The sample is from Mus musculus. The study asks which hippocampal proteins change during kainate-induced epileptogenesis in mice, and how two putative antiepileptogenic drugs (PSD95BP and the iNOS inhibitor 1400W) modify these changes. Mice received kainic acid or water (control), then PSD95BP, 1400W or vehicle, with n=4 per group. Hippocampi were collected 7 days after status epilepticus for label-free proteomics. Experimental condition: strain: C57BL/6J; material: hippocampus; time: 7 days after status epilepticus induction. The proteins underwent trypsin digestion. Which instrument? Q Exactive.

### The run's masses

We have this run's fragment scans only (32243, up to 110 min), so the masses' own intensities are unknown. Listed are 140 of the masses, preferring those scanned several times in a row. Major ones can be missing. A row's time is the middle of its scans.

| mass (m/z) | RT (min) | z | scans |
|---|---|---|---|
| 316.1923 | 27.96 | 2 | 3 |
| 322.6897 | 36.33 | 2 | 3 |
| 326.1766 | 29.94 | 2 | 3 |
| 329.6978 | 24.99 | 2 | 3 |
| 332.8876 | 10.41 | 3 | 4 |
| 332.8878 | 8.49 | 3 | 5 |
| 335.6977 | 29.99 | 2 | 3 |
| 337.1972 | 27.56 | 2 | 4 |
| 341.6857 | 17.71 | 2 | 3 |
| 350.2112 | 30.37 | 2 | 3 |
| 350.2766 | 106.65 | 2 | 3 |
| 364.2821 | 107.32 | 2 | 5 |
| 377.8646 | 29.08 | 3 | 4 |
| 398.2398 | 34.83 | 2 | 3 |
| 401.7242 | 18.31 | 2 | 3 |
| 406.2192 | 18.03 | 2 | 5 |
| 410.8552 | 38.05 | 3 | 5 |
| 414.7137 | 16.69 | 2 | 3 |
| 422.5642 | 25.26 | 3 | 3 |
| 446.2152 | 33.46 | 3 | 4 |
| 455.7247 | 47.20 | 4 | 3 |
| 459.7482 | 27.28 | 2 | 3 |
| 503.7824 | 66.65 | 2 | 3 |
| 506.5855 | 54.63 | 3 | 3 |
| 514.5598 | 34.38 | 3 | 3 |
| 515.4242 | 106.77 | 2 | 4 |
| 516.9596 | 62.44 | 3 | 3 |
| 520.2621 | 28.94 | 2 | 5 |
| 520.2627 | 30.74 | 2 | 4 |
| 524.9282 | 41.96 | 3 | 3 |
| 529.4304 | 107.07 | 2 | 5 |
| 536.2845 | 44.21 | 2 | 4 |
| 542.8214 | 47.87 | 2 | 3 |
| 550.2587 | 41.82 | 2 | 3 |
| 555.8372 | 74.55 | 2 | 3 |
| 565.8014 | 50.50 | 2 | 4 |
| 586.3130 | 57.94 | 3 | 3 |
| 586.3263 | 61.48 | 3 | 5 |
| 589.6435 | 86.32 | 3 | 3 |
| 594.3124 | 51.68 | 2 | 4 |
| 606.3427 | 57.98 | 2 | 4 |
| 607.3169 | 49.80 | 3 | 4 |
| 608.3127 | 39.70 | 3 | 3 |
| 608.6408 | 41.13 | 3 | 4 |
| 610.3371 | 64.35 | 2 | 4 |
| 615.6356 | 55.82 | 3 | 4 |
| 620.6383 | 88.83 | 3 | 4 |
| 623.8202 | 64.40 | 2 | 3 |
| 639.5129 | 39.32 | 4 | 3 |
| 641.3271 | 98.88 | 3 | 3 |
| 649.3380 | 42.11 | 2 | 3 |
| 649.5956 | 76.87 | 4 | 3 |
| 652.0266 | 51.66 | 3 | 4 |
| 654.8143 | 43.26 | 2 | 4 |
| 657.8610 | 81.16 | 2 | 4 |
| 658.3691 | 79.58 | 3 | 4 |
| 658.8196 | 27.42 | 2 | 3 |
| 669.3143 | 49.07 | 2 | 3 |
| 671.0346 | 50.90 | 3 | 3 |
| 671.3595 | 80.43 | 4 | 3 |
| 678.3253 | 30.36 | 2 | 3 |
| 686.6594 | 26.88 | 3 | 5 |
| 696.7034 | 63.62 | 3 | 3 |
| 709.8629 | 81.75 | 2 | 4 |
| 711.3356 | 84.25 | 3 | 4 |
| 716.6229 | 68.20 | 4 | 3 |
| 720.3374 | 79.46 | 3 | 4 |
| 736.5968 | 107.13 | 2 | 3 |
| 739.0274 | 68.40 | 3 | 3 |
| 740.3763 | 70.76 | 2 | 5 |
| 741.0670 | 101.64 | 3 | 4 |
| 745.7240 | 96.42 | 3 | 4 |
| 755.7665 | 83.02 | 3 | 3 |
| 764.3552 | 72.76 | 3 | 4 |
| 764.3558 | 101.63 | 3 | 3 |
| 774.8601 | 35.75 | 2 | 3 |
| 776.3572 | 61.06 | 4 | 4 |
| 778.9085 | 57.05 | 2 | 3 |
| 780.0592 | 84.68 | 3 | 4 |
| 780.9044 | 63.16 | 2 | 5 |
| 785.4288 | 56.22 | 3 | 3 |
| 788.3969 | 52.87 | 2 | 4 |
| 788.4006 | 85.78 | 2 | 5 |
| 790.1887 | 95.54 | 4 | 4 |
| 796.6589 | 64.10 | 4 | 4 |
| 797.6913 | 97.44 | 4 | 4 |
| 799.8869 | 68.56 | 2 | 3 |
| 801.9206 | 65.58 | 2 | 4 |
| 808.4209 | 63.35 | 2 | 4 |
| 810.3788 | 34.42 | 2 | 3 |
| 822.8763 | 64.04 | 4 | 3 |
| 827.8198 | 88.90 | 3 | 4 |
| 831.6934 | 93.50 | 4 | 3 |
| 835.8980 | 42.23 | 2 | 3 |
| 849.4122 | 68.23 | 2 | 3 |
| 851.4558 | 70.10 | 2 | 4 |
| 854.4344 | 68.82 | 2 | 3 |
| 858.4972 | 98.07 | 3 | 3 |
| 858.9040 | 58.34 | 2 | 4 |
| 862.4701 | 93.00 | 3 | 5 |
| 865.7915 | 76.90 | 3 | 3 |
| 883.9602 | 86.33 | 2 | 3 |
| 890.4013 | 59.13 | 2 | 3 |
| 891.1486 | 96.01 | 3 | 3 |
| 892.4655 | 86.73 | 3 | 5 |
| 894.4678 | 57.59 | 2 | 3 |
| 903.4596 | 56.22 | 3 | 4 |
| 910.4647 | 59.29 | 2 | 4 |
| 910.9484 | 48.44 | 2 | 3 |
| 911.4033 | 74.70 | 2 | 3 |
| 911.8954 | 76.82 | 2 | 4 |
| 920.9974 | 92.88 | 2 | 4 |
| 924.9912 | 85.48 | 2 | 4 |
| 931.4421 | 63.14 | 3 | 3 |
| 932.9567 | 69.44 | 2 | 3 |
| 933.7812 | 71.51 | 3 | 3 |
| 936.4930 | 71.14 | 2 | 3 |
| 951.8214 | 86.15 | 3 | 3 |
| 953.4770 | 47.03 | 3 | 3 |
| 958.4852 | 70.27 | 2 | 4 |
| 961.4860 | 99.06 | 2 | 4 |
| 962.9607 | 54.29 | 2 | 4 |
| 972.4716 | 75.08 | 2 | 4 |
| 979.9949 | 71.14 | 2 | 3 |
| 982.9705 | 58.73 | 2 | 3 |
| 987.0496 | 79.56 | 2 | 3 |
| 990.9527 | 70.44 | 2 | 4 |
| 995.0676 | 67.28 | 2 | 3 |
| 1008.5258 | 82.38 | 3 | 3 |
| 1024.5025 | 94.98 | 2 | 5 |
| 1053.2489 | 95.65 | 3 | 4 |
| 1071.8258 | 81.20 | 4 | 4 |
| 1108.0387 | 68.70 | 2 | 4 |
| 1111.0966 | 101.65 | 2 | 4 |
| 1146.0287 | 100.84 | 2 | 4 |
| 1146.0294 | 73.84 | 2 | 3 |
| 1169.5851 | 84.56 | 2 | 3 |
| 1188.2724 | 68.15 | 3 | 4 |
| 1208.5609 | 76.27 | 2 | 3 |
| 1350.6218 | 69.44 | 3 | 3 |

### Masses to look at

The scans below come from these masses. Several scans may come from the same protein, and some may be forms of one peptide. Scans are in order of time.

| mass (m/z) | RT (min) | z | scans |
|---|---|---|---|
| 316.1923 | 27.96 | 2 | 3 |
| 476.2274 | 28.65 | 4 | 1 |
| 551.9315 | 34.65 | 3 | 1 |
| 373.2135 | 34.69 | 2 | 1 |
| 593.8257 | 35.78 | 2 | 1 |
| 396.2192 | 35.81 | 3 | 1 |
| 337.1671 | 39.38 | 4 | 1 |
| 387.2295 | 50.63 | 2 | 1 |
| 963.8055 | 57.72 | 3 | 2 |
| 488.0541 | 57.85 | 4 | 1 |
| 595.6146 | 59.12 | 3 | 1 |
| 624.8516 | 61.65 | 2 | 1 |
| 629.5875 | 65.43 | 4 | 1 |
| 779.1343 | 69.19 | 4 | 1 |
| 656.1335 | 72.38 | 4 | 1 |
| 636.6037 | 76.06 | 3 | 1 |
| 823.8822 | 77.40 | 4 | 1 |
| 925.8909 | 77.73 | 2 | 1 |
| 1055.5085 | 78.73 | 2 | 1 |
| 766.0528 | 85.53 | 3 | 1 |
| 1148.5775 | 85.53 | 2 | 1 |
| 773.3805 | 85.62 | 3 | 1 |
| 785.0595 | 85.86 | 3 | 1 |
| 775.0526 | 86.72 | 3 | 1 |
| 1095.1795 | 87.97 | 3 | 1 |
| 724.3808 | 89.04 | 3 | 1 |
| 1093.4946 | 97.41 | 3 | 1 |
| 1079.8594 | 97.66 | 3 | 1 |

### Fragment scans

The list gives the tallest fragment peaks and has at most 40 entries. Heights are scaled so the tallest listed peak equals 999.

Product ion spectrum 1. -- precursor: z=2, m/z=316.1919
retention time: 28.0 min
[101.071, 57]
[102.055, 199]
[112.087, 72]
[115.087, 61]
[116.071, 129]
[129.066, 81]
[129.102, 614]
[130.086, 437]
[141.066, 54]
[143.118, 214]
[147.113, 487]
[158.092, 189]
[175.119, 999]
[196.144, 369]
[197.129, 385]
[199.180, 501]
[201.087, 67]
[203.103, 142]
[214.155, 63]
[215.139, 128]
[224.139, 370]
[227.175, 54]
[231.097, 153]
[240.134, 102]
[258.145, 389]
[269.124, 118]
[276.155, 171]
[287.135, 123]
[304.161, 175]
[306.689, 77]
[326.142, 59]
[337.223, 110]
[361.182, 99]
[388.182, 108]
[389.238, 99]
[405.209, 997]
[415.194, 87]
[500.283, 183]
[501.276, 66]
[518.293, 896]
Marked peaks: 147.113 y1 | 129.102 y1-18 | 130.086 y1-17
Peptide matches: {"TAAGAIK": "60%"}
Source protein: Amino acid permease/ SLC12A domain-containing protein (Slc12a5, Q3TMR9), if the peptide is right

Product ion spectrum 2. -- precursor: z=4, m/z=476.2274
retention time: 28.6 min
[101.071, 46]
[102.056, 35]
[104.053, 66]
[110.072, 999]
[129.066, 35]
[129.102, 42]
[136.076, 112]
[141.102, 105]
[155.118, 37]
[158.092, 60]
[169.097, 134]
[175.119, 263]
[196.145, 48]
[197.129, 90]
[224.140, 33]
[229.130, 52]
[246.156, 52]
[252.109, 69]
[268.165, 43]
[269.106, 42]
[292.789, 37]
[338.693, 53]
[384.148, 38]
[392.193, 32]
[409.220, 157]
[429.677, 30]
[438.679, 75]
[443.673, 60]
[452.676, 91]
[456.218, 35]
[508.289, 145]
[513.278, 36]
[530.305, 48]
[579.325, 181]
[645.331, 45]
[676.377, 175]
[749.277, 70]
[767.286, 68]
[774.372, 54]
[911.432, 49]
Marked peaks: 175.119 y1 | 530.305 y4 | 645.331 y5 | 774.372 y6 | 911.432 y7 | 456.218 y7^2 | 158.092 y1-17 | 513.278 y4-17 | 224.140 b2-18 | 101.071 a1 | 252.109 int. NH | 269.106 int. HM | 102.056 imm E | 104.053 imm M | 110.072 imm H
Peptide matches: {"QLVMNHMHHEDQQVR": "90%"}
Source protein: V-type proton ATPase subunit H (Atp6v1h, Q8BVE3)

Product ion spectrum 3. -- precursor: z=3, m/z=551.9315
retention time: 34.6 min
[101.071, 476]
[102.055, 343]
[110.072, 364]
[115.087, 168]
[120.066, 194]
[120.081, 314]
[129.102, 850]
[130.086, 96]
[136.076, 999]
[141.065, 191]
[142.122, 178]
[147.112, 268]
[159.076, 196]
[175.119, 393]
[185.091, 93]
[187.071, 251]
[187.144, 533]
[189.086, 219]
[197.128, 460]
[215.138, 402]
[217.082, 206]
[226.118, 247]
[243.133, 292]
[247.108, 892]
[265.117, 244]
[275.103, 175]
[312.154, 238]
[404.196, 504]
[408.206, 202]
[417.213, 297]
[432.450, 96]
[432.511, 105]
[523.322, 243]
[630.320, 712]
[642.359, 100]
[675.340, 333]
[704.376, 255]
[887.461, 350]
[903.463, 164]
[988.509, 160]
Marked peaks: 147.112 y1 | 404.196 y3 | 704.376 y6 | 903.463 y8 | 129.102 y1-18 | 130.086 y1-17 | 408.206 y7-17^2 | 275.103 b2-18 | 102.055 a1 | 265.117 a2 | 101.071 imm Q | 136.076 imm Y
Peptide matches: {"EYDTLEAQTAKPC[Carbamidomethyl]K": "90%"}
Source protein: Ceramide synthase 1 (Cers1, P27545)

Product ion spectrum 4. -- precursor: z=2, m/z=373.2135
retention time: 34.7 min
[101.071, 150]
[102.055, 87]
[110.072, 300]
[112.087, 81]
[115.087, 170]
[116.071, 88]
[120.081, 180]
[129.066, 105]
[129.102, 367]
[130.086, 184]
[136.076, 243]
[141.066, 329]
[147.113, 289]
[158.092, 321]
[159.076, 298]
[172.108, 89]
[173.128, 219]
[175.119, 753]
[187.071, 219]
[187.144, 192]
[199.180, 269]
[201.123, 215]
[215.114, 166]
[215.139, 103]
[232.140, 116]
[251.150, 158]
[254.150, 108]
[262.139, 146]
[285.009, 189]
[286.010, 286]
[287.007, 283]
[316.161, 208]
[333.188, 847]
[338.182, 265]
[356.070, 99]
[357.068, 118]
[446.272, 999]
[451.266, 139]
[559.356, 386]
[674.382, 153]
Marked peaks: 175.119 y1 | 232.140 y2 | 333.188 y3 | 446.272 y4 | 559.356 y5 | 674.382 y6 | 187.071 b2 | 158.092 y1-17 | 215.114 y2-17 | 316.161 y3-17 | 159.076 a2 | 187.144 int. IT-28 | 215.139 int. IT | 112.087 imm R-17
Peptide matches: {"ADIITGR": "99%"}
Source protein: Band 4.1-like protein 1 (Epb41l1, Q9Z2H5)

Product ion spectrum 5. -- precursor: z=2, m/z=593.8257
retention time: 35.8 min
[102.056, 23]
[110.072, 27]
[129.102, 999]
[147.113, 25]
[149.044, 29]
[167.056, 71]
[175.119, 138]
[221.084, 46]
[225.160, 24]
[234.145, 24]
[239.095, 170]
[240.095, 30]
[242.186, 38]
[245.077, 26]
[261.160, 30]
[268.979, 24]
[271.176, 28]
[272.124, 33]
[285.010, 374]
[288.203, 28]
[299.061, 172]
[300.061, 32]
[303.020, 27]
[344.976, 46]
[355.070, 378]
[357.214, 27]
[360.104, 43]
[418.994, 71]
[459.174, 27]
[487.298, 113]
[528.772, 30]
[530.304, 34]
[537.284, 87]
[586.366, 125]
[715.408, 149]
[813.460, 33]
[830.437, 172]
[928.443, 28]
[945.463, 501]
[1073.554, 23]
Marked peaks: 175.119 y1 | 288.203 y2 | 487.298 y4 | 586.366 y5 | 715.408 y6 | 830.437 y7 | 945.463 y8 | 1073.554 y9 | 537.284 y9^2 | 242.186 b2 | 357.214 b3 | 271.176 y2-17 | 928.443 y8-17 | 528.772 y9-17^2 | 225.160 b2-17 | 360.104 int. DDE | 459.174 int. DDEV | 102.056 imm E
Peptide matches: {"LKDDEVAQLR": "99%"}
Source protein: L-lactate dehydrogenase B chain (Ldhb, P16125)

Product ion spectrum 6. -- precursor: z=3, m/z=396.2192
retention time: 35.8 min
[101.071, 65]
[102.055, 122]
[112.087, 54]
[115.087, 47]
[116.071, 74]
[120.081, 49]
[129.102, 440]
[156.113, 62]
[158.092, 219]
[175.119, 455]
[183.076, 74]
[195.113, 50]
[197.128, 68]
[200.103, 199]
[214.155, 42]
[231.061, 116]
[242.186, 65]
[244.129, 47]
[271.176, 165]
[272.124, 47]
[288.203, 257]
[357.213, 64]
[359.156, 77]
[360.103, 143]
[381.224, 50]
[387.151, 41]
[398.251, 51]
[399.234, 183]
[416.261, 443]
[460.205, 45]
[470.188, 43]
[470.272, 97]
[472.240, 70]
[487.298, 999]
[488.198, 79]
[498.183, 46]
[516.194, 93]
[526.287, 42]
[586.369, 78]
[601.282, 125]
The same neutral mass as scan 5, at another charge and at about the same time. Shared peaks include that scan's b2, b3, y1, y2, y4 and y5.
Marked peaks: 175.119 y1 | 288.203 y2 | 416.261 y3 | 487.298 y4 | 586.369 y5 | 242.186 b2 | 357.213 b3 | 472.240 b4 | 601.282 b5 | 158.092 y1-17 | 271.176 y2-17 | 398.251 y3-18 | 399.234 y3-17 | 470.272 y4-17 | 200.103 int. AQ | 231.061 int. DD | 244.129 int. KD | 359.156 int. KDD | 360.103 int. DDE | 488.198 int. KDDE | 101.071 imm Q | 102.055 imm E | 112.087 imm R-17
Peptide matches: {"LKDDEVAQLR": "95%"}
Source protein: L-lactate dehydrogenase B chain (Ldhb, P16125)

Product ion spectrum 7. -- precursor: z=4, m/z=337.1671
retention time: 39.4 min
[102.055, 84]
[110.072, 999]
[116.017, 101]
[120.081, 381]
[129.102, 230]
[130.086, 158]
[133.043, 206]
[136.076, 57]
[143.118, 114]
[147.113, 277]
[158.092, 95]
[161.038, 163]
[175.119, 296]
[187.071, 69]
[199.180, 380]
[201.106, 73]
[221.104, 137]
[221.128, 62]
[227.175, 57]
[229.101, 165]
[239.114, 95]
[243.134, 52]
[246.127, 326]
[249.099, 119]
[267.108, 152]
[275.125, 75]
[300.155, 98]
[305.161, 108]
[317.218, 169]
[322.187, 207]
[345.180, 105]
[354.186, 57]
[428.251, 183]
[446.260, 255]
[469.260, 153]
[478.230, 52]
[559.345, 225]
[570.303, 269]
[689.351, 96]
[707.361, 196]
Marked peaks: 175.119 y1 | 322.187 y2 | 469.260 y3 | 570.303 y4 | 707.361 y5 | 354.186 y5^2 | 158.092 y1-17 | 305.161 y2-17 | 689.351 y5-18 | 345.180 y5-18^2 | 478.230 y7-18^2 | 221.104 int. HT-18 | 239.114 int. HT | 243.134 int. IE | 249.099 int. EH-18 | 267.108 int. EH | 275.125 int. HH | 102.055 imm E | 110.072 imm H | 120.081 imm F | 133.043 imm C(cam)
Peptide matches: {"VC[Carbamidomethyl]IEHHTFFR": "99%"}
Source protein: Band 4.1-like protein 1 (Epb41l1, Q9Z2H5)

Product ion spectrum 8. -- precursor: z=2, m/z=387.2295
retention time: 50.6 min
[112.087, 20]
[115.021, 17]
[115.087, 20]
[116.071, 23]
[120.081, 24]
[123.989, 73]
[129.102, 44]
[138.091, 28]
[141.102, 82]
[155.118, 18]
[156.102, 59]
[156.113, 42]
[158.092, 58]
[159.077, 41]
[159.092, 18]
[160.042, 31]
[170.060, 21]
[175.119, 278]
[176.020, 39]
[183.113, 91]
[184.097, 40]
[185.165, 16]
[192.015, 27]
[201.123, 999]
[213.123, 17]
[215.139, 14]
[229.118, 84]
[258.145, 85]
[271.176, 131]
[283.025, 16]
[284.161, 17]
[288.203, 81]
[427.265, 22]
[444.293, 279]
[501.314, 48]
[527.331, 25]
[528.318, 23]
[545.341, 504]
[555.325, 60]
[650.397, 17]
Marked peaks: 175.119 y1 | 288.203 y2 | 444.293 y4 | 545.341 y5 | 229.118 b2 | 158.092 y1-17 | 271.176 y2-17 | 427.265 y4-17 | 527.331 y5-18 | 528.318 y5-17 | 201.123 a2 | 159.077 int. TG | 215.139 int. LT | 258.145 int. TGV | 112.087 imm R-17
Peptide matches: {"DLTGVLR": "90%"}
Source protein: Spectrin beta chain (Sptbn2, Q68FG2)

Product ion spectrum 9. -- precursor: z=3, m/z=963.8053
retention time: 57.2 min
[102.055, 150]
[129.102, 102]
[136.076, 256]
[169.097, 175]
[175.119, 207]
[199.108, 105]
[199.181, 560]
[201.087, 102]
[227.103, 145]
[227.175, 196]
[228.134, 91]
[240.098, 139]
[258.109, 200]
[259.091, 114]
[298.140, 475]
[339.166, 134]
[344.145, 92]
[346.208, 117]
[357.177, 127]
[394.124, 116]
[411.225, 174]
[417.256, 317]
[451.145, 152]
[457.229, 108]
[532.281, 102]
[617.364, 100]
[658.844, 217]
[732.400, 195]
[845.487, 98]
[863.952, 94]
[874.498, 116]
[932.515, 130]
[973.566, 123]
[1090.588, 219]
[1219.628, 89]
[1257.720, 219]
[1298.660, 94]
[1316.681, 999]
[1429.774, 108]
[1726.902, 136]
Marked peaks: 175.119 y1 | 417.256 y3 | 532.281 y4 | 732.400 y6 | 845.487 y7 | 932.515 y8 | 1090.588 y10 | 1219.628 y11 | 1316.681 y12 | 658.844 y12^2 | 1429.774 y13 | 1726.902 y16 | 863.952 y16^2 | 227.175 b2 | 457.229 b4 | 1298.660 y12-18 | 199.181 a2 | 169.097 int. PA | 199.108 int. EP-28 | 201.087 int. AE | 227.103 int. EP | 259.091 int. EE | 298.140 int. EPA | 344.145 int. IDD | 394.124 int. DDY | 411.225 int. PAEL | 451.145 int. DDYG | 102.055 imm E | 136.076 imm Y
Peptide matches: {"LIDDYGVEEEPAELPEGTSLTVDNKR": "99%"}
Source protein: Transcriptional activator protein Pur-alpha (Pura, P42669)

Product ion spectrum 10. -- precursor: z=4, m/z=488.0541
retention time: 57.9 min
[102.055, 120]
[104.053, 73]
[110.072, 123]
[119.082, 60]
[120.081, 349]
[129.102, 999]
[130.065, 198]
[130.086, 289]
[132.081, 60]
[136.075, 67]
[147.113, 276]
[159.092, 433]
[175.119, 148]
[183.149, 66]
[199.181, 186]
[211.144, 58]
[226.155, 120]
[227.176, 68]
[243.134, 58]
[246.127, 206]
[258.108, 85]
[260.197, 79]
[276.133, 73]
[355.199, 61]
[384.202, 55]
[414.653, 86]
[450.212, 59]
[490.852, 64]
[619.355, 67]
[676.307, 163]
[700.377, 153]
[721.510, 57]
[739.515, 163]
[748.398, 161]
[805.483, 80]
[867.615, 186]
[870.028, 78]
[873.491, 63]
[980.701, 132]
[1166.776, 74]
Marked peaks: 147.113 y1 | 260.197 y2 | 739.515 y6 | 867.615 y7 | 980.701 y8 | 490.852 y8^2 | 1166.776 y9 | 805.483 y12^2 | 211.144 b2 | 129.102 y1-18 | 130.086 y1-17 | 183.149 a2 | 355.199 int. PKE | 102.055 imm E | 159.092 imm W
Peptide matches: {"IPKEQWWLKLRPILK selected as M+1": "99%"}
Source protein: ATP-dependent 6-phosphofructokinase, muscle type (Pfkm, P47857)

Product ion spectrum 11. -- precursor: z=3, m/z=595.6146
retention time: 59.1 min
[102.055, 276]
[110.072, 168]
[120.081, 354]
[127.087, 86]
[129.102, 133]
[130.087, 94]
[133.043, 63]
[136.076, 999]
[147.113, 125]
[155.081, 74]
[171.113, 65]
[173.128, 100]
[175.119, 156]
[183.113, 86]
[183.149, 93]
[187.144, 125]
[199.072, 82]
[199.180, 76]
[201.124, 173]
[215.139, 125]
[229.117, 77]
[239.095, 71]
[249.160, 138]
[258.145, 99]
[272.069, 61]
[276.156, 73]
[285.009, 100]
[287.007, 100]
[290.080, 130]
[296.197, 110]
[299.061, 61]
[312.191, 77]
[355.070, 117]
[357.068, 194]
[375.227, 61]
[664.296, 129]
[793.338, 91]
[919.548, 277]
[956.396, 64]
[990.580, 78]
Marked peaks: 147.113 y1 | 276.156 y2 | 375.227 y3 | 664.296 y5 | 793.338 y6 | 956.396 y7 | 201.124 b2 | 129.102 y1-18 | 130.087 y1-17 | 258.145 y2-18 | 183.113 b2-18 | 296.197 b3-18 | 173.128 a2 | 102.055 imm E | 133.043 imm C(cam) | 136.076 imm Y
Peptide matches: {"VTLLDASEYEC[Carbamidomethyl]EVEK": "99%"}
Source protein: Band 4.1-like protein 1 (Epb41l1, Q9Z2H5)

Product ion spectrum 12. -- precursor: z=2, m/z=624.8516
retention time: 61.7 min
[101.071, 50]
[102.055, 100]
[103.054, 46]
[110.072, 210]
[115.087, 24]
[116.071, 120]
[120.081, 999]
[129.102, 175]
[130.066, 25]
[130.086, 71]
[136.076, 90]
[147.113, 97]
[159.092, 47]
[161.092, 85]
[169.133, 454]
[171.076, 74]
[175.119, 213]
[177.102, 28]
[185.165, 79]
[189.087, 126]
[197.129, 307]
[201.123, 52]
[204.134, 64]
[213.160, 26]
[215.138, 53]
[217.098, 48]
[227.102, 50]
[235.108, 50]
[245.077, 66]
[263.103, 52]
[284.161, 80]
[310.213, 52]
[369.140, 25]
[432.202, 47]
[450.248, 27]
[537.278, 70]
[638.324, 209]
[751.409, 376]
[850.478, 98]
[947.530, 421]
Marked peaks: 175.119 y1 | 450.248 y4 | 537.278 y5 | 638.324 y6 | 751.409 y7 | 850.478 y8 | 947.530 y9 | 189.087 b2 | 171.076 b2-18 | 284.161 b3-18 | 161.092 a2 | 169.133 int. PV-28 | 185.165 int. VL-28 | 197.129 int. PV | 201.123 int. SI | 213.160 int. VL | 215.138 int. LT | 217.098 int. SF-18 | 235.108 int. SF | 310.213 int. IPV | 120.081 imm F
Peptide matches: {"TSIPVLTSFGAR": "99%"}
Source protein: SRC kinase signaling inhibitor 1 (Srcin1, Q9QWI6)

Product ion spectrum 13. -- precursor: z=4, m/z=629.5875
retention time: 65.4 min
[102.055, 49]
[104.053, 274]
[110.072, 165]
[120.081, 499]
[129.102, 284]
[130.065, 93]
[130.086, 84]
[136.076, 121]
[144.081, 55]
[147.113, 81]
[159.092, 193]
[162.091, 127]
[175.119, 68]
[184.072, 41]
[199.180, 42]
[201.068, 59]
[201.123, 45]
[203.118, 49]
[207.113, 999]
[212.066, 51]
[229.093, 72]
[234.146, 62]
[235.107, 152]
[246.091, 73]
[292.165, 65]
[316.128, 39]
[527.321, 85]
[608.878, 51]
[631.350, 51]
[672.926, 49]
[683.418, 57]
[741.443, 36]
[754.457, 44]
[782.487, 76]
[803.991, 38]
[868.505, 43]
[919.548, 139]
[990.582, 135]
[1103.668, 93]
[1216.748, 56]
Marked peaks: 147.113 y1 | 234.146 y2 | 527.321 y5 | 683.418 y6 | 782.487 y7 | 919.548 y8 | 990.582 y9 | 1103.668 y10 | 1216.748 y11 | 608.878 y11^2 | 672.926 y12^2 | 754.457 y13^2 | 803.991 y14^2 | 868.505 y15^2 | 235.107 b2 | 129.102 y1-18 | 130.086 y1-17 | 207.113 a2 | 229.093 int. NN | 246.091 int. MN | 292.165 int. YK | 316.128 int. WE | 102.055 imm E | 104.053 imm M | 110.072 imm H | 120.081 imm F | 136.076 imm Y | 159.092 imm W
Peptide matches: {"SFMNNWEVYKLLAHVRPPVSK": "99%"}
Source protein: ATP-dependent 6-phosphofructokinase, muscle type (Pfkm, P47857)

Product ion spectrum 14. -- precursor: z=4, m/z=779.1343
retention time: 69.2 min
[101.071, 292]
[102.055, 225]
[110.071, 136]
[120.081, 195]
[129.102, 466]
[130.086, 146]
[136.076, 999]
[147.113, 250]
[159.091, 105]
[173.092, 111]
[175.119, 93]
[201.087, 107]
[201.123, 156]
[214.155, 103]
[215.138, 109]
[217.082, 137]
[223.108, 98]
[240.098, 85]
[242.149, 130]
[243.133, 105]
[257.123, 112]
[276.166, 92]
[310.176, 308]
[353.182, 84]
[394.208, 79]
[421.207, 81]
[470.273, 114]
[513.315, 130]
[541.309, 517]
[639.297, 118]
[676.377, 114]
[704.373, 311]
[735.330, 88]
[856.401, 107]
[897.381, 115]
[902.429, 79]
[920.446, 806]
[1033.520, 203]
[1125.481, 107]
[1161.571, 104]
Marked peaks: 147.113 y1 | 310.176 y2 | 639.297 y5 | 897.381 y7 | 1125.481 y9 | 735.330 y12^2 | 856.401 y14^2 | 470.273 b4 | 541.309 b5 | 704.373 b6 | 920.446 b8 | 1033.520 b9 | 1161.571 b10 | 129.102 y1-18 | 130.086 y1-17 | 421.207 y3-18 | 394.208 b7-18^2 | 902.429 b8-18 | 513.315 a5 | 676.377 a6 | 173.092 int. EA-28 | 201.087 int. EA | 214.155 int. LQ-28 | 215.138 int. LE-28 | 217.082 int. TD | 242.149 int. LQ | 243.133 int. LE | 257.123 int. QQ | 101.071 imm Q | 102.055 imm E | 136.076 imm Y
Peptide matches: {"RLEAAYTDLQQILESEKDLEEAEEYK": "99%"}
Source protein: Tubulin-specific chaperone A (Tbca, P48428)

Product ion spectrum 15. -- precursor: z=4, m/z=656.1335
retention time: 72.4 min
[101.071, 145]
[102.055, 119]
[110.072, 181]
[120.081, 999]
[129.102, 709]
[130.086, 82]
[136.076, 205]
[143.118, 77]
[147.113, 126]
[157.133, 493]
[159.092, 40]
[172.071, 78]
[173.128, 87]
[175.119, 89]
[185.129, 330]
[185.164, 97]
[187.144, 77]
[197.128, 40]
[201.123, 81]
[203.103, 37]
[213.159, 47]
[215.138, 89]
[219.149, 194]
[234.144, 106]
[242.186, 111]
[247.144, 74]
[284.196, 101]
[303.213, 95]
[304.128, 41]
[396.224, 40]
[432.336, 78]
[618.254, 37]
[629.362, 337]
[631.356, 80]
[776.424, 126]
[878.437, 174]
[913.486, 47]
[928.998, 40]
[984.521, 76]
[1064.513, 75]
Marked peaks: 147.113 y1 | 234.144 y2 | 629.362 y6 | 776.424 y7 | 913.486 y8 | 984.521 y9 | 185.129 b2 | 284.196 b3 | 129.102 y1-18 | 130.086 y1-17 | 157.133 a2 | 185.164 int. LV-28 | 187.144 int. TL-28 | 197.128 int. TL-18 | 213.159 int. LV | 215.138 int. TL | 242.186 int. LK | 396.224 int. PGLQ | 101.071 imm Q | 102.055 imm E | 110.072 imm H | 120.081 imm F
Peptide matches: {"ALVLKQLGETLTELKAHFPGLQSK": "90%"}
Source protein: SRC kinase signaling inhibitor 1 (Srcin1, Q9QWI6)

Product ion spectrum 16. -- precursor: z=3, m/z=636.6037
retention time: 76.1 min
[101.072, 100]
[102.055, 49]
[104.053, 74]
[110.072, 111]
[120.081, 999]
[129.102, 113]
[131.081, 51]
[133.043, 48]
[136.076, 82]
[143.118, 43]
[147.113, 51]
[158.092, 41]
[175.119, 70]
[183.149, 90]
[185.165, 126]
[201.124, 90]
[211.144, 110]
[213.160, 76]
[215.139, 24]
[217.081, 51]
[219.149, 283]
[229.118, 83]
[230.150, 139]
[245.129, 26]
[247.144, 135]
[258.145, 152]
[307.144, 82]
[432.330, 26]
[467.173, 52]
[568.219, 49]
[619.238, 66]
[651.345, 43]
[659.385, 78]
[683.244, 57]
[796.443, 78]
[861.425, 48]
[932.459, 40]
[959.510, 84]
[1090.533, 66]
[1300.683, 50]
Marked peaks: 147.113 y1 | 307.144 y2 | 467.173 y3 | 568.219 y4 | 683.244 y5 | 258.145 b2 | 619.238 b5 | 129.102 y1-18 | 131.081 a1 | 230.150 a2 | 201.124 int. LD-28 | 217.081 int. DT | 229.118 int. LD | 101.072 imm Q | 104.053 imm M | 120.081 imm F | 133.043 imm C(cam)
Peptide matches: {"[Carbamidomethyl]-TVMDDFAQFLDTC[Carbamidomethyl]C[Carbamidomethyl]K": "70%"}
Source protein: Albumin (Alb, P07724), if the peptide is right

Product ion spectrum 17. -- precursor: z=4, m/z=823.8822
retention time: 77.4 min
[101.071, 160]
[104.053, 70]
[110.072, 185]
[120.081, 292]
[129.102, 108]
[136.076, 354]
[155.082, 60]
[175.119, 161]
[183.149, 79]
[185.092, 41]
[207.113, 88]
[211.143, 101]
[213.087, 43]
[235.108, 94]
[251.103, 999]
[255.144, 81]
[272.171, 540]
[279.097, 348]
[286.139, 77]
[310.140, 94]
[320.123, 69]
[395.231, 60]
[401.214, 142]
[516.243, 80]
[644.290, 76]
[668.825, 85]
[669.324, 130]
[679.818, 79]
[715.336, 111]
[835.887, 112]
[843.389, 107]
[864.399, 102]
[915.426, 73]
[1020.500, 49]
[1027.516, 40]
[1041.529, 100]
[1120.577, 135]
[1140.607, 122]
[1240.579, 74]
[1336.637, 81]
Marked peaks: 175.119 y1 | 272.171 y2 | 401.214 y3 | 516.243 y4 | 644.290 y5 | 715.336 y6 | 843.389 y7 | 1027.516 y9 | 679.818 y12^2 | 835.887 y15^2 | 864.399 y16^2 | 1020.500 y19^2 | 279.097 b2 | 255.144 y2-17 | 251.103 a2 | 155.082 int. GP | 185.092 int. PS | 207.113 int. YA-28 | 235.108 int. YA | 286.139 int. LGD | 320.123 int. GDF | 101.071 imm Q | 110.072 imm H | 120.081 imm F | 136.076 imm Y
Peptide matches: {"DYLGDFIEHYAQLGPSQPPDLAQAQDEPR plus a sodium ion in place of a proton (+21.982 Da), site not determined": "40%"}
Source protein: Transcriptional activator protein Pur-alpha (Pura, P42669), if the peptide is right

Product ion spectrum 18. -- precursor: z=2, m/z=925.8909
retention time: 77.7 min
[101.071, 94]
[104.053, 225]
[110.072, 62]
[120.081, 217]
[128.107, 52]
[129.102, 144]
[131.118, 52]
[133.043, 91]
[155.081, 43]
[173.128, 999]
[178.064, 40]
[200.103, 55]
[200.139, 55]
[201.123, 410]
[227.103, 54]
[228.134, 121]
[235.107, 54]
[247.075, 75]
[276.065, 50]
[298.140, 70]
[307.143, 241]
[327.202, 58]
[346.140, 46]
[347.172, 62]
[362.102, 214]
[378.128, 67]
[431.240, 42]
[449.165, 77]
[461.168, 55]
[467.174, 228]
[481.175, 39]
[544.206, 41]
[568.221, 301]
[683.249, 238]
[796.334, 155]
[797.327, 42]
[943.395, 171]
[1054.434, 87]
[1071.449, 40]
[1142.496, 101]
Marked peaks: 307.143 y2 | 467.174 y3 | 568.221 y4 | 683.249 y5 | 796.334 y6 | 943.395 y7 | 1142.496 y9 | 201.123 b2 | 129.102 y1-18 | 449.165 y3-18 | 1054.434 y8-17 | 544.206 b5-18 | 173.128 a2 | 200.103 int. AQ | 247.075 int. MD | 346.140 int. VMD | 347.172 int. FAQ | 362.102 int. MDD | 378.128 int. DDF | 461.168 int. VMDD | 101.071 imm Q | 104.053 imm M | 120.081 imm F | 133.043 imm C(cam)
Peptide matches: {"TVMDDFAQFLDTC[Carbamidomethyl]C[Carbamidomethyl]K": "99%"}
Source protein: Albumin (Alb, P07724)

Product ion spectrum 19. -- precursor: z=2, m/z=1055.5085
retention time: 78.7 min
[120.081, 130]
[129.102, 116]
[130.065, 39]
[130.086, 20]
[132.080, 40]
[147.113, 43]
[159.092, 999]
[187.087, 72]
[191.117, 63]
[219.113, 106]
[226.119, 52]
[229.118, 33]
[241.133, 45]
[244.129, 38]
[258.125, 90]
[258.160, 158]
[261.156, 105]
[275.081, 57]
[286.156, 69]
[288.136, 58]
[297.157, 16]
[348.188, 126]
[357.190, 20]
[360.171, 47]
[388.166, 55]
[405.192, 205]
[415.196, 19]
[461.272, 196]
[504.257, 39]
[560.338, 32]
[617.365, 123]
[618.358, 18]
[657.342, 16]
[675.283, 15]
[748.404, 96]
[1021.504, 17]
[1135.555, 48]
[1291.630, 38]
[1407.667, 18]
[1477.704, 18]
Marked peaks: 147.113 y1 | 261.156 y2 | 348.188 y3 | 461.272 y4 | 560.338 y5 | 617.365 y6 | 748.404 y7 | 1021.504 y9 | 1135.555 y10 | 1291.630 y12 | 1477.704 y14 | 219.113 b2 | 405.192 b3 | 504.257 b4 | 129.102 y1-18 | 130.086 y1-17 | 244.129 y2-17 | 191.117 a2 | 229.118 int. VE | 258.125 int. AW | 258.160 int. WV-28 | 275.081 int. NC[Carbamidomethyl] | 286.156 int. WV | 288.136 int. MGV | 357.190 int. AWV | 388.166 int. NC[Carbamidomethyl]I | 415.196 int. WVE | 120.081 imm F | 159.092 imm W
Peptide matches: {"FAWVEADGVNC[Carbamidomethyl]IMGVLSNK": "99%"}
Source protein: V-type proton ATPase subunit H (Atp6v1h, Q8BVE3)

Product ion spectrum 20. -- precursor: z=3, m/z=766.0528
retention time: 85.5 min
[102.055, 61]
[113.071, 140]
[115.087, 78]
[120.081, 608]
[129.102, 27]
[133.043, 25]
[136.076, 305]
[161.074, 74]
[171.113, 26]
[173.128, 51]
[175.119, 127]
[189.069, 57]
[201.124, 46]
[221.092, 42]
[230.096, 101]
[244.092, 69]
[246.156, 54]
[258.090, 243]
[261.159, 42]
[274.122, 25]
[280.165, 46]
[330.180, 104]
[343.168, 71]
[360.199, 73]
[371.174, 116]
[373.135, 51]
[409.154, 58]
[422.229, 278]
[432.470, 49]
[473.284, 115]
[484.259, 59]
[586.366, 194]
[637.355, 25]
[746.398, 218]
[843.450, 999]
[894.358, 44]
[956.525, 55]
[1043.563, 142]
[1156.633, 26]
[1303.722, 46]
Marked peaks: 175.119 y1 | 246.156 y2 | 360.199 y3 | 473.284 y4 | 586.366 y5 | 746.398 y6 | 843.450 y7 | 422.229 y7^2 | 956.525 y8 | 1043.563 y9 | 1303.722 y11 | 189.069 b2 | 409.154 b4 | 894.358 b8 | 161.074 a2 | 171.113 int. GI | 173.128 int. LS-28 | 201.124 int. LS | 221.092 int. YG | 230.096 int. PC[Carbamidomethyl]-28 | 244.092 int. EN | 258.090 int. PC[Carbamidomethyl] | 261.159 int. FL | 274.122 int. C[Carbamidomethyl]I | 371.174 int. LPC[Carbamidomethyl] | 373.135 int. ENE | 484.259 int. LPC[Carbamidomethyl]I | 102.055 imm E | 120.081 imm F | 133.043 imm C(cam) | 136.076 imm Y
Peptide matches: {"GMYGIENEVFLSLPC[Carbamidomethyl]ILNAR": "99%"}
Source protein: L-lactate dehydrogenase B chain (Ldhb, P16125)

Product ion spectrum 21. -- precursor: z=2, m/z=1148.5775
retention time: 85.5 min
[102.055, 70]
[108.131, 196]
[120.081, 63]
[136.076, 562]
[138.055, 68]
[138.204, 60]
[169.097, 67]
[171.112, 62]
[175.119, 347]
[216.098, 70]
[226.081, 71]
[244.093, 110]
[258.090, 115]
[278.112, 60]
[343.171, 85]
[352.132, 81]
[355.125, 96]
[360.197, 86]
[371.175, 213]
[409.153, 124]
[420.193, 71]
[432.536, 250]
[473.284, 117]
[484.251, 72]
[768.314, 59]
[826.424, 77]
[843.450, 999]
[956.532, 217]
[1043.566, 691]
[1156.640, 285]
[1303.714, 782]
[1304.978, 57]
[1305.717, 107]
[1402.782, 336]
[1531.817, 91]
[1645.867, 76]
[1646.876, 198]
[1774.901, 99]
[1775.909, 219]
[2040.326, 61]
The same neutral mass as scan 20, at another charge and at about the same time. Recurring here: scan 20's b4, y1, y3, y4, y7, y8, y9 and y11.
Marked peaks: 175.119 y1 | 360.197 y3 | 473.284 y4 | 843.450 y7 | 956.532 y8 | 1043.566 y9 | 1156.640 y10 | 1303.714 y11 | 1402.782 y12 | 1531.817 y13 | 1645.867 y14 | 1774.901 y15 | 352.132 b3 | 409.153 b4 | 343.171 y3-17 | 826.424 y7-17 | 171.112 int. GI | 216.098 int. EN-28 | 226.081 int. EN-18 | 244.093 int. EN | 258.090 int. PC[Carbamidomethyl] | 371.175 int. LPC[Carbamidomethyl] | 102.055 imm E | 120.081 imm F | 136.076 imm Y
Peptide matches: {"GMYGIENEVFLSLPC[Carbamidomethyl]ILNAR": "99%"}
Source protein: L-lactate dehydrogenase B chain (Ldhb, P16125)

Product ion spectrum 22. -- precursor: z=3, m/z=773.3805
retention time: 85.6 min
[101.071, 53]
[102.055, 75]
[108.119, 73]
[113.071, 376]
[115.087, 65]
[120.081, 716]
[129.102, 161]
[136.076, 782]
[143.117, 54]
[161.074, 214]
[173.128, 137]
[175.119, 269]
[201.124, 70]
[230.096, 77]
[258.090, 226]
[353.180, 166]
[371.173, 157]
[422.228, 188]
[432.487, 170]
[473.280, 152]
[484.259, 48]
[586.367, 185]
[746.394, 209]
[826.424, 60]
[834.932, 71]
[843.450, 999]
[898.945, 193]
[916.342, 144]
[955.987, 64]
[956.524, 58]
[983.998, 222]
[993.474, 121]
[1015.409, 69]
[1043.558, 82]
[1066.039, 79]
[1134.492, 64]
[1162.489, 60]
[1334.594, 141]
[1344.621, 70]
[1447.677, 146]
Against scan 21, the neutral mass is about 21.98 Da heavier. Shared peaks include scan 21's y1, y4, y7, y8 and y9.
Marked peaks: 175.119 y1 | 473.280 y4 | 586.367 y5 | 746.394 y6 | 843.450 y7 | 422.228 y7^2 | 956.524 y8 | 1043.558 y9 | 898.945 y15^2 | 983.998 y17^2 | 916.342 b8 | 1015.409 b9 | 1162.489 b10 | 826.424 y7-17 | 161.074 a2 | 173.128 int. LS-28 | 201.124 int. LS | 230.096 int. PC[Carbamidomethyl]-28 | 258.090 int. PC[Carbamidomethyl] | 371.173 int. LPC[Carbamidomethyl] | 484.259 int. LPC[Carbamidomethyl]I | 102.055 imm E | 120.081 imm F | 136.076 imm Y
Peptide matches: {"GMYGIENEVFLSLPC[Carbamidomethyl]ILNAR plus a sodium ion in place of a proton (+21.982 Da), site not determined": "90%"}
Source protein: L-lactate dehydrogenase B chain (Ldhb, P16125)

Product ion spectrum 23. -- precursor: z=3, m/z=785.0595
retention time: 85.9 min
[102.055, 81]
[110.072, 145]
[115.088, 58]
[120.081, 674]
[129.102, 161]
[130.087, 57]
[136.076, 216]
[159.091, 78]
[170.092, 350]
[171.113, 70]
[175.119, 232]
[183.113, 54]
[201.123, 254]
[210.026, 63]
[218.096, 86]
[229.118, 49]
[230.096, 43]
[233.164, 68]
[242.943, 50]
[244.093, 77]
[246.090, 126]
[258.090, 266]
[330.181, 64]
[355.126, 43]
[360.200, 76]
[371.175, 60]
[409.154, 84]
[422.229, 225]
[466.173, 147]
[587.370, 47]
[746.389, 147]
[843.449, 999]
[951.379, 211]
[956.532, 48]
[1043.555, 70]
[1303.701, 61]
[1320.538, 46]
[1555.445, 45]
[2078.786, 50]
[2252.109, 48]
Compared with scan 21, the neutral mass is about 57.02 Da heavier. Recurring here: that scan's y1, y3, y7, y8, y9 and y11. Moved by the same mass: that scan's b3 to 409.154, b4 to 466.173.
Marked peaks: 175.119 y1 | 360.200 y3 | 746.389 y6 | 843.449 y7 | 422.229 y7^2 | 956.532 y8 | 1043.555 y9 | 1303.701 y11 | 246.090 b2 | 409.154 b3 | 466.173 b4 | 951.379 b8 | 218.096 a2 | 171.113 int. GI | 183.113 int. LS-18 | 201.123 int. LS | 229.118 int. EV | 230.096 int. PC[Carbamidomethyl]-28 | 244.093 int. EN | 258.090 int. PC[Carbamidomethyl] | 371.175 int. LPC[Carbamidomethyl] | 102.055 imm E | 120.081 imm F | 136.076 imm Y
Peptide matches: {"[Carbamidomethyl]-GMYGIENEVFLSLPC[Carbamidomethyl]ILNAR": "70%"}
Source protein: L-lactate dehydrogenase B chain (Ldhb, P16125), if the peptide is right

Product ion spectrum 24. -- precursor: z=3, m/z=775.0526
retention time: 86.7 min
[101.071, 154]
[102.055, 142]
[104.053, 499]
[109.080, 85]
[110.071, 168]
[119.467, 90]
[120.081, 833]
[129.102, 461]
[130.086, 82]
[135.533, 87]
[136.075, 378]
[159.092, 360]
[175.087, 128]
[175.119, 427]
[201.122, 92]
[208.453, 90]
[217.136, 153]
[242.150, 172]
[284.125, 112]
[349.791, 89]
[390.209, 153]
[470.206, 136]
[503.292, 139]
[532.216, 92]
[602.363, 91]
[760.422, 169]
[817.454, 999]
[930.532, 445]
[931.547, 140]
Marked peaks: 175.119 y1 | 390.209 y4 | 503.292 y5 | 602.363 y6 | 760.422 y8 | 817.454 y9 | 930.532 y10 | 284.125 b3-18 | 470.206 b4-18 | 102.055 a1 | 201.122 int. TV | 242.150 int. LQ | 101.071 imm Q | 104.053 imm M | 159.092 imm W
Peptide matches: {"EATWESVSMMLQLGGTVIGSAR": "90%"}
Source protein: ATP-dependent 6-phosphofructokinase, muscle type (Pfkm, P47857)

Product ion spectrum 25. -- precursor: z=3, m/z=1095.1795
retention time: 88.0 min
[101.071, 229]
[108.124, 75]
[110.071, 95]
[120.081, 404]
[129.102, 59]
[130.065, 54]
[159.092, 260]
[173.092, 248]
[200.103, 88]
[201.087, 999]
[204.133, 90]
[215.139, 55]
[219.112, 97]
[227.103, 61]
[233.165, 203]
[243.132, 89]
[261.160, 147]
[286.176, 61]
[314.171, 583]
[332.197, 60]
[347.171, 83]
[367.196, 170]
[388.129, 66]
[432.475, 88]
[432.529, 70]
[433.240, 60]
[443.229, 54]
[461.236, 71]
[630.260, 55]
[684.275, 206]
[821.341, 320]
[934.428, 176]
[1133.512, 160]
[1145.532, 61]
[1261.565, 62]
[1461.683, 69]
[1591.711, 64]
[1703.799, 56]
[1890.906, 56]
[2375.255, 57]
Marked peaks: 204.133 y2 | 367.196 y3 | 684.275 y6 | 821.341 y7 | 934.428 y8 | 1133.512 y10 | 1261.565 y11 | 1461.683 y13 | 1703.799 y15 | 1145.532 y20^2 | 201.087 b2 | 314.171 b3 | 461.236 b4 | 129.102 y1-18 | 443.229 b4-18 | 173.092 a2 | 286.176 a3 | 433.240 a4 | 200.103 int. AQ | 215.139 int. EL-28 | 219.112 int. FA | 233.165 int. LF-28 | 243.132 int. EL | 261.160 int. LF | 332.197 int. LFA | 347.171 int. FAQ | 101.071 imm Q | 110.071 imm H | 120.081 imm F | 159.092 imm W
Peptide matches: {"AELFAQSC[Carbamidomethyl]SALESWLESLQAQLHSDDYGK": "90%"}
Source protein: Spectrin beta chain (Sptbn2, Q68FG2)

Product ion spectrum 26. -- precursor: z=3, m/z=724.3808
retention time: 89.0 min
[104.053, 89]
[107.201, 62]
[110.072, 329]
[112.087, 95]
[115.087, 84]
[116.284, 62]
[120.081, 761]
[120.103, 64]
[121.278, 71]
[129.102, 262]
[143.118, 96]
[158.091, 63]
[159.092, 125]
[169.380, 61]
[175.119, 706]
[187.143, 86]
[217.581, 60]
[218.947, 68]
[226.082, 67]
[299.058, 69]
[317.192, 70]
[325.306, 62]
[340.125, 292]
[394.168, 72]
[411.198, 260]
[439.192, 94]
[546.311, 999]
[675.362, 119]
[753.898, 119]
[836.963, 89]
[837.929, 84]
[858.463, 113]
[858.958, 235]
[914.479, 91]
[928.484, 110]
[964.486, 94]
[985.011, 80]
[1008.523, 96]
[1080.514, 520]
Marked peaks: 175.119 y1 | 317.192 y3 | 675.362 y6 | 546.311 y9^2 | 226.082 b2 | 340.125 b3 | 439.192 b4 | 1080.514 b9 | 158.091 y1-17 | 858.463 y14-17^2 | 411.198 a4 | 104.053 imm M | 112.087 imm R-17 | 120.081 imm F | 159.092 imm W
Peptide matches: {"[Gln->pyro-Glu]-QNNVARLWDFLRQMVAAR": "90%"}
Source protein: Spectrin beta chain (Sptbn2, Q68FG2)

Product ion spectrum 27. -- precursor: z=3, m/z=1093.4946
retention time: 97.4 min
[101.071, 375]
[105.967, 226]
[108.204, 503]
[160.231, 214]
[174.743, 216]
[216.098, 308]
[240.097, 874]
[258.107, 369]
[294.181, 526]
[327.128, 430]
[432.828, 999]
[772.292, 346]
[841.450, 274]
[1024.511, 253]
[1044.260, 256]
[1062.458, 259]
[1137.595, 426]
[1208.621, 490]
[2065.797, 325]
Marked peaks: 294.181 y2 | 1024.511 y8 | 1137.595 y9 | 1208.621 y10 | 258.107 b2 | 240.097 b2-18 | 327.128 b3-18 | 772.292 b7-18 | 216.098 int. QS | 101.071 imm Q
Peptide matches: {"EQSQMDAYTSDEQESLEVAIQC[Carbamidomethyl]LETVFK": "60%"}
Source protein: Small glutamine-rich tetratricopeptide repeat-containing protein beta (Sgtb, Q8VD33), if the peptide is right

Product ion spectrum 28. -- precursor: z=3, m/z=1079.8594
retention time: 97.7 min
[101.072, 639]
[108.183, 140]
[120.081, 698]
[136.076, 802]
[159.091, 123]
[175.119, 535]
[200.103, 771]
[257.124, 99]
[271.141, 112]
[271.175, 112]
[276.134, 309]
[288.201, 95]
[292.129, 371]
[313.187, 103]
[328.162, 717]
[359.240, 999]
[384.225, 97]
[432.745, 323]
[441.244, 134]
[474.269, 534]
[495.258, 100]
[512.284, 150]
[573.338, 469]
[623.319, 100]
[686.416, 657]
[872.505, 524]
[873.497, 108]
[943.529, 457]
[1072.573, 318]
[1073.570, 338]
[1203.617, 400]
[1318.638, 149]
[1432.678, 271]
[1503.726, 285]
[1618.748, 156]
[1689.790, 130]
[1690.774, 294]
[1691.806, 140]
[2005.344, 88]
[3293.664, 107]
Marked peaks: 175.119 y1 | 288.201 y2 | 359.240 y3 | 474.269 y4 | 573.338 y5 | 686.416 y6 | 872.505 y7 | 943.529 y8 | 1072.573 y9 | 1203.617 y10 | 1318.638 y11 | 1432.678 y12 | 1503.726 y13 | 1618.748 y14 | 1689.790 y15 | 200.103 b2 | 328.162 b3 | 441.244 b4 | 512.284 b5 | 271.175 y2-17 | 495.258 b5-17 | 623.319 b6-17 | 257.124 int. QQ | 271.141 int. AQA | 276.134 int. QF | 292.129 int. YQ | 313.187 int. QLA | 384.225 int. LAQA | 101.072 imm Q | 120.081 imm F | 136.076 imm Y | 159.091 imm W | 1073.570 y9+i
Peptide matches: {"AQQLAQAASLYQFQADANDMEAWLVDALR": "99%"}
Source protein: Spectrin beta chain (Sptbn2, Q68FG2)

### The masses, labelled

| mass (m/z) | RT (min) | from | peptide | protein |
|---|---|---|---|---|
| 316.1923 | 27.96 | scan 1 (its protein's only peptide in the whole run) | TAAGAIK (uncertain) | Slc12a5, if the peptide is right (rests on one peptide) |
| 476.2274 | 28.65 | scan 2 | QLVMNHMHHEDQQVR | Atp6v1h |
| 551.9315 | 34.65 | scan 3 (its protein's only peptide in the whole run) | EYDTLEAQTAKPC[Carbamidomethyl]K | Cers1 (rests on one peptide) |
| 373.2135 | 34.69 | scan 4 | ADIITGR | Epb41l1 |
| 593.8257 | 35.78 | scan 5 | LKDDEVAQLR | Ldhb |
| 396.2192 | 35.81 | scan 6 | LKDDEVAQLR | Ldhb |
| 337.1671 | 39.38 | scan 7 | VC[Carbamidomethyl]IEHHTFFR | Epb41l1 |
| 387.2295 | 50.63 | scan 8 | DLTGVLR | Sptbn2 |
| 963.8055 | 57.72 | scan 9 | LIDDYGVEEEPAELPEGTSLTVDNKR | Pura |
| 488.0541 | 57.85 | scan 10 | IPKEQWWLKLRPILK selected as M+1 | Pfkm |
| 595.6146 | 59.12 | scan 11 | VTLLDASEYEC[Carbamidomethyl]EVEK | Epb41l1 |
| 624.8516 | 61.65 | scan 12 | TSIPVLTSFGAR | Srcin1 |
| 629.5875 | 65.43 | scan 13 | SFMNNWEVYKLLAHVRPPVSK | Pfkm |
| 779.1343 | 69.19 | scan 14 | RLEAAYTDLQQILESEKDLEEAEEYK | Tbca |
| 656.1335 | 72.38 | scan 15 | ALVLKQLGETLTELKAHFPGLQSK | Srcin1 |
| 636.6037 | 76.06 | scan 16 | [Carbamidomethyl]-TVMDDFAQFLDTC[Carbamidomethyl]C[Carbamidomethyl]K (uncertain) | Alb, if the peptide is right |
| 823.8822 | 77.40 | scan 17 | DYLGDFIEHYAQLGPSQPPDLAQAQDEPR and a sodium ion in place of a proton (+21.982 Da), position not fixed by the fragments (only a guess) | Pura, if the peptide is right |
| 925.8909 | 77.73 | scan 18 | TVMDDFAQFLDTC[Carbamidomethyl]C[Carbamidomethyl]K | Alb |
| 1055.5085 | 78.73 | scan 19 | FAWVEADGVNC[Carbamidomethyl]IMGVLSNK | Atp6v1h |
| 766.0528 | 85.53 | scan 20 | GMYGIENEVFLSLPC[Carbamidomethyl]ILNAR | Ldhb |
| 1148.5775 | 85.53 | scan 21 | GMYGIENEVFLSLPC[Carbamidomethyl]ILNAR | Ldhb |
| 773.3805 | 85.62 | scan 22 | GMYGIENEVFLSLPC[Carbamidomethyl]ILNAR plus a sodium ion in place of a proton (+21.982 Da), site not determined | Ldhb |
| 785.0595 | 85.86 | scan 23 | [Carbamidomethyl]-GMYGIENEVFLSLPC[Carbamidomethyl]ILNAR (uncertain) | Ldhb, if the peptide is right |
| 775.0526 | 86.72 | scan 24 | EATWESVSMMLQLGGTVIGSAR | Pfkm |
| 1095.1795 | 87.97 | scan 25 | AELFAQSC[Carbamidomethyl]SALESWLESLQAQLHSDDYGK | Sptbn2 |
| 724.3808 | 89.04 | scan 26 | [Gln->pyro-Glu]-QNNVARLWDFLRQMVAAR | Sptbn2 |
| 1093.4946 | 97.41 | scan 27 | EQSQMDAYTSDEQESLEVAIQC[Carbamidomethyl]LETVFK (uncertain) | Sgtb, if the peptide is right |
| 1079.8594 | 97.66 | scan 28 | AQQLAQAASLYQFQADANDMEAWLVDALR | Sptbn2 |

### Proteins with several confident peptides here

- Scans 2 and 19: 2 peptides of V-type proton ATPase subunit H (Atp6v1h, Q8BVE3). These scans cover residues 216-234 and 435-449 of its 483 residues.
- Scans 4, 7 and 11: 3 peptides of Band 4.1-like protein 1 (Epb41l1, Q9Z2H5). These scans cover residues 101-115, 198-204 and 366-375 of its 879 residues.
- Scans 5, 6, 20, 21 and 22: 2 peptides of L-lactate dehydrogenase B chain (Ldhb, P16125). These scans cover residues 280-299 and 309-318 of its 334 residues. Scan 23 may belong here too.
- Scans 8, 25, 26 and 28: 4 peptides of Spectrin beta chain (Sptbn2, Q68FG2). These scans cover residues 506-523, 672-678, 740-768 and 1385-1413 of its 2388 residues.
- Scans 10, 13 and 24: 3 peptides of ATP-dependent 6-phosphofructokinase, muscle type (Pfkm, P47857). These scans cover residues 67-88, 377-397 and 736-750 of its 780 residues.
- Scans 12 and 15: 2 peptides of SRC kinase signaling inhibitor 1 (Srcin1, Q9QWI6). These scans cover residues 830-853 and 1233-1244 of its 1250 residues.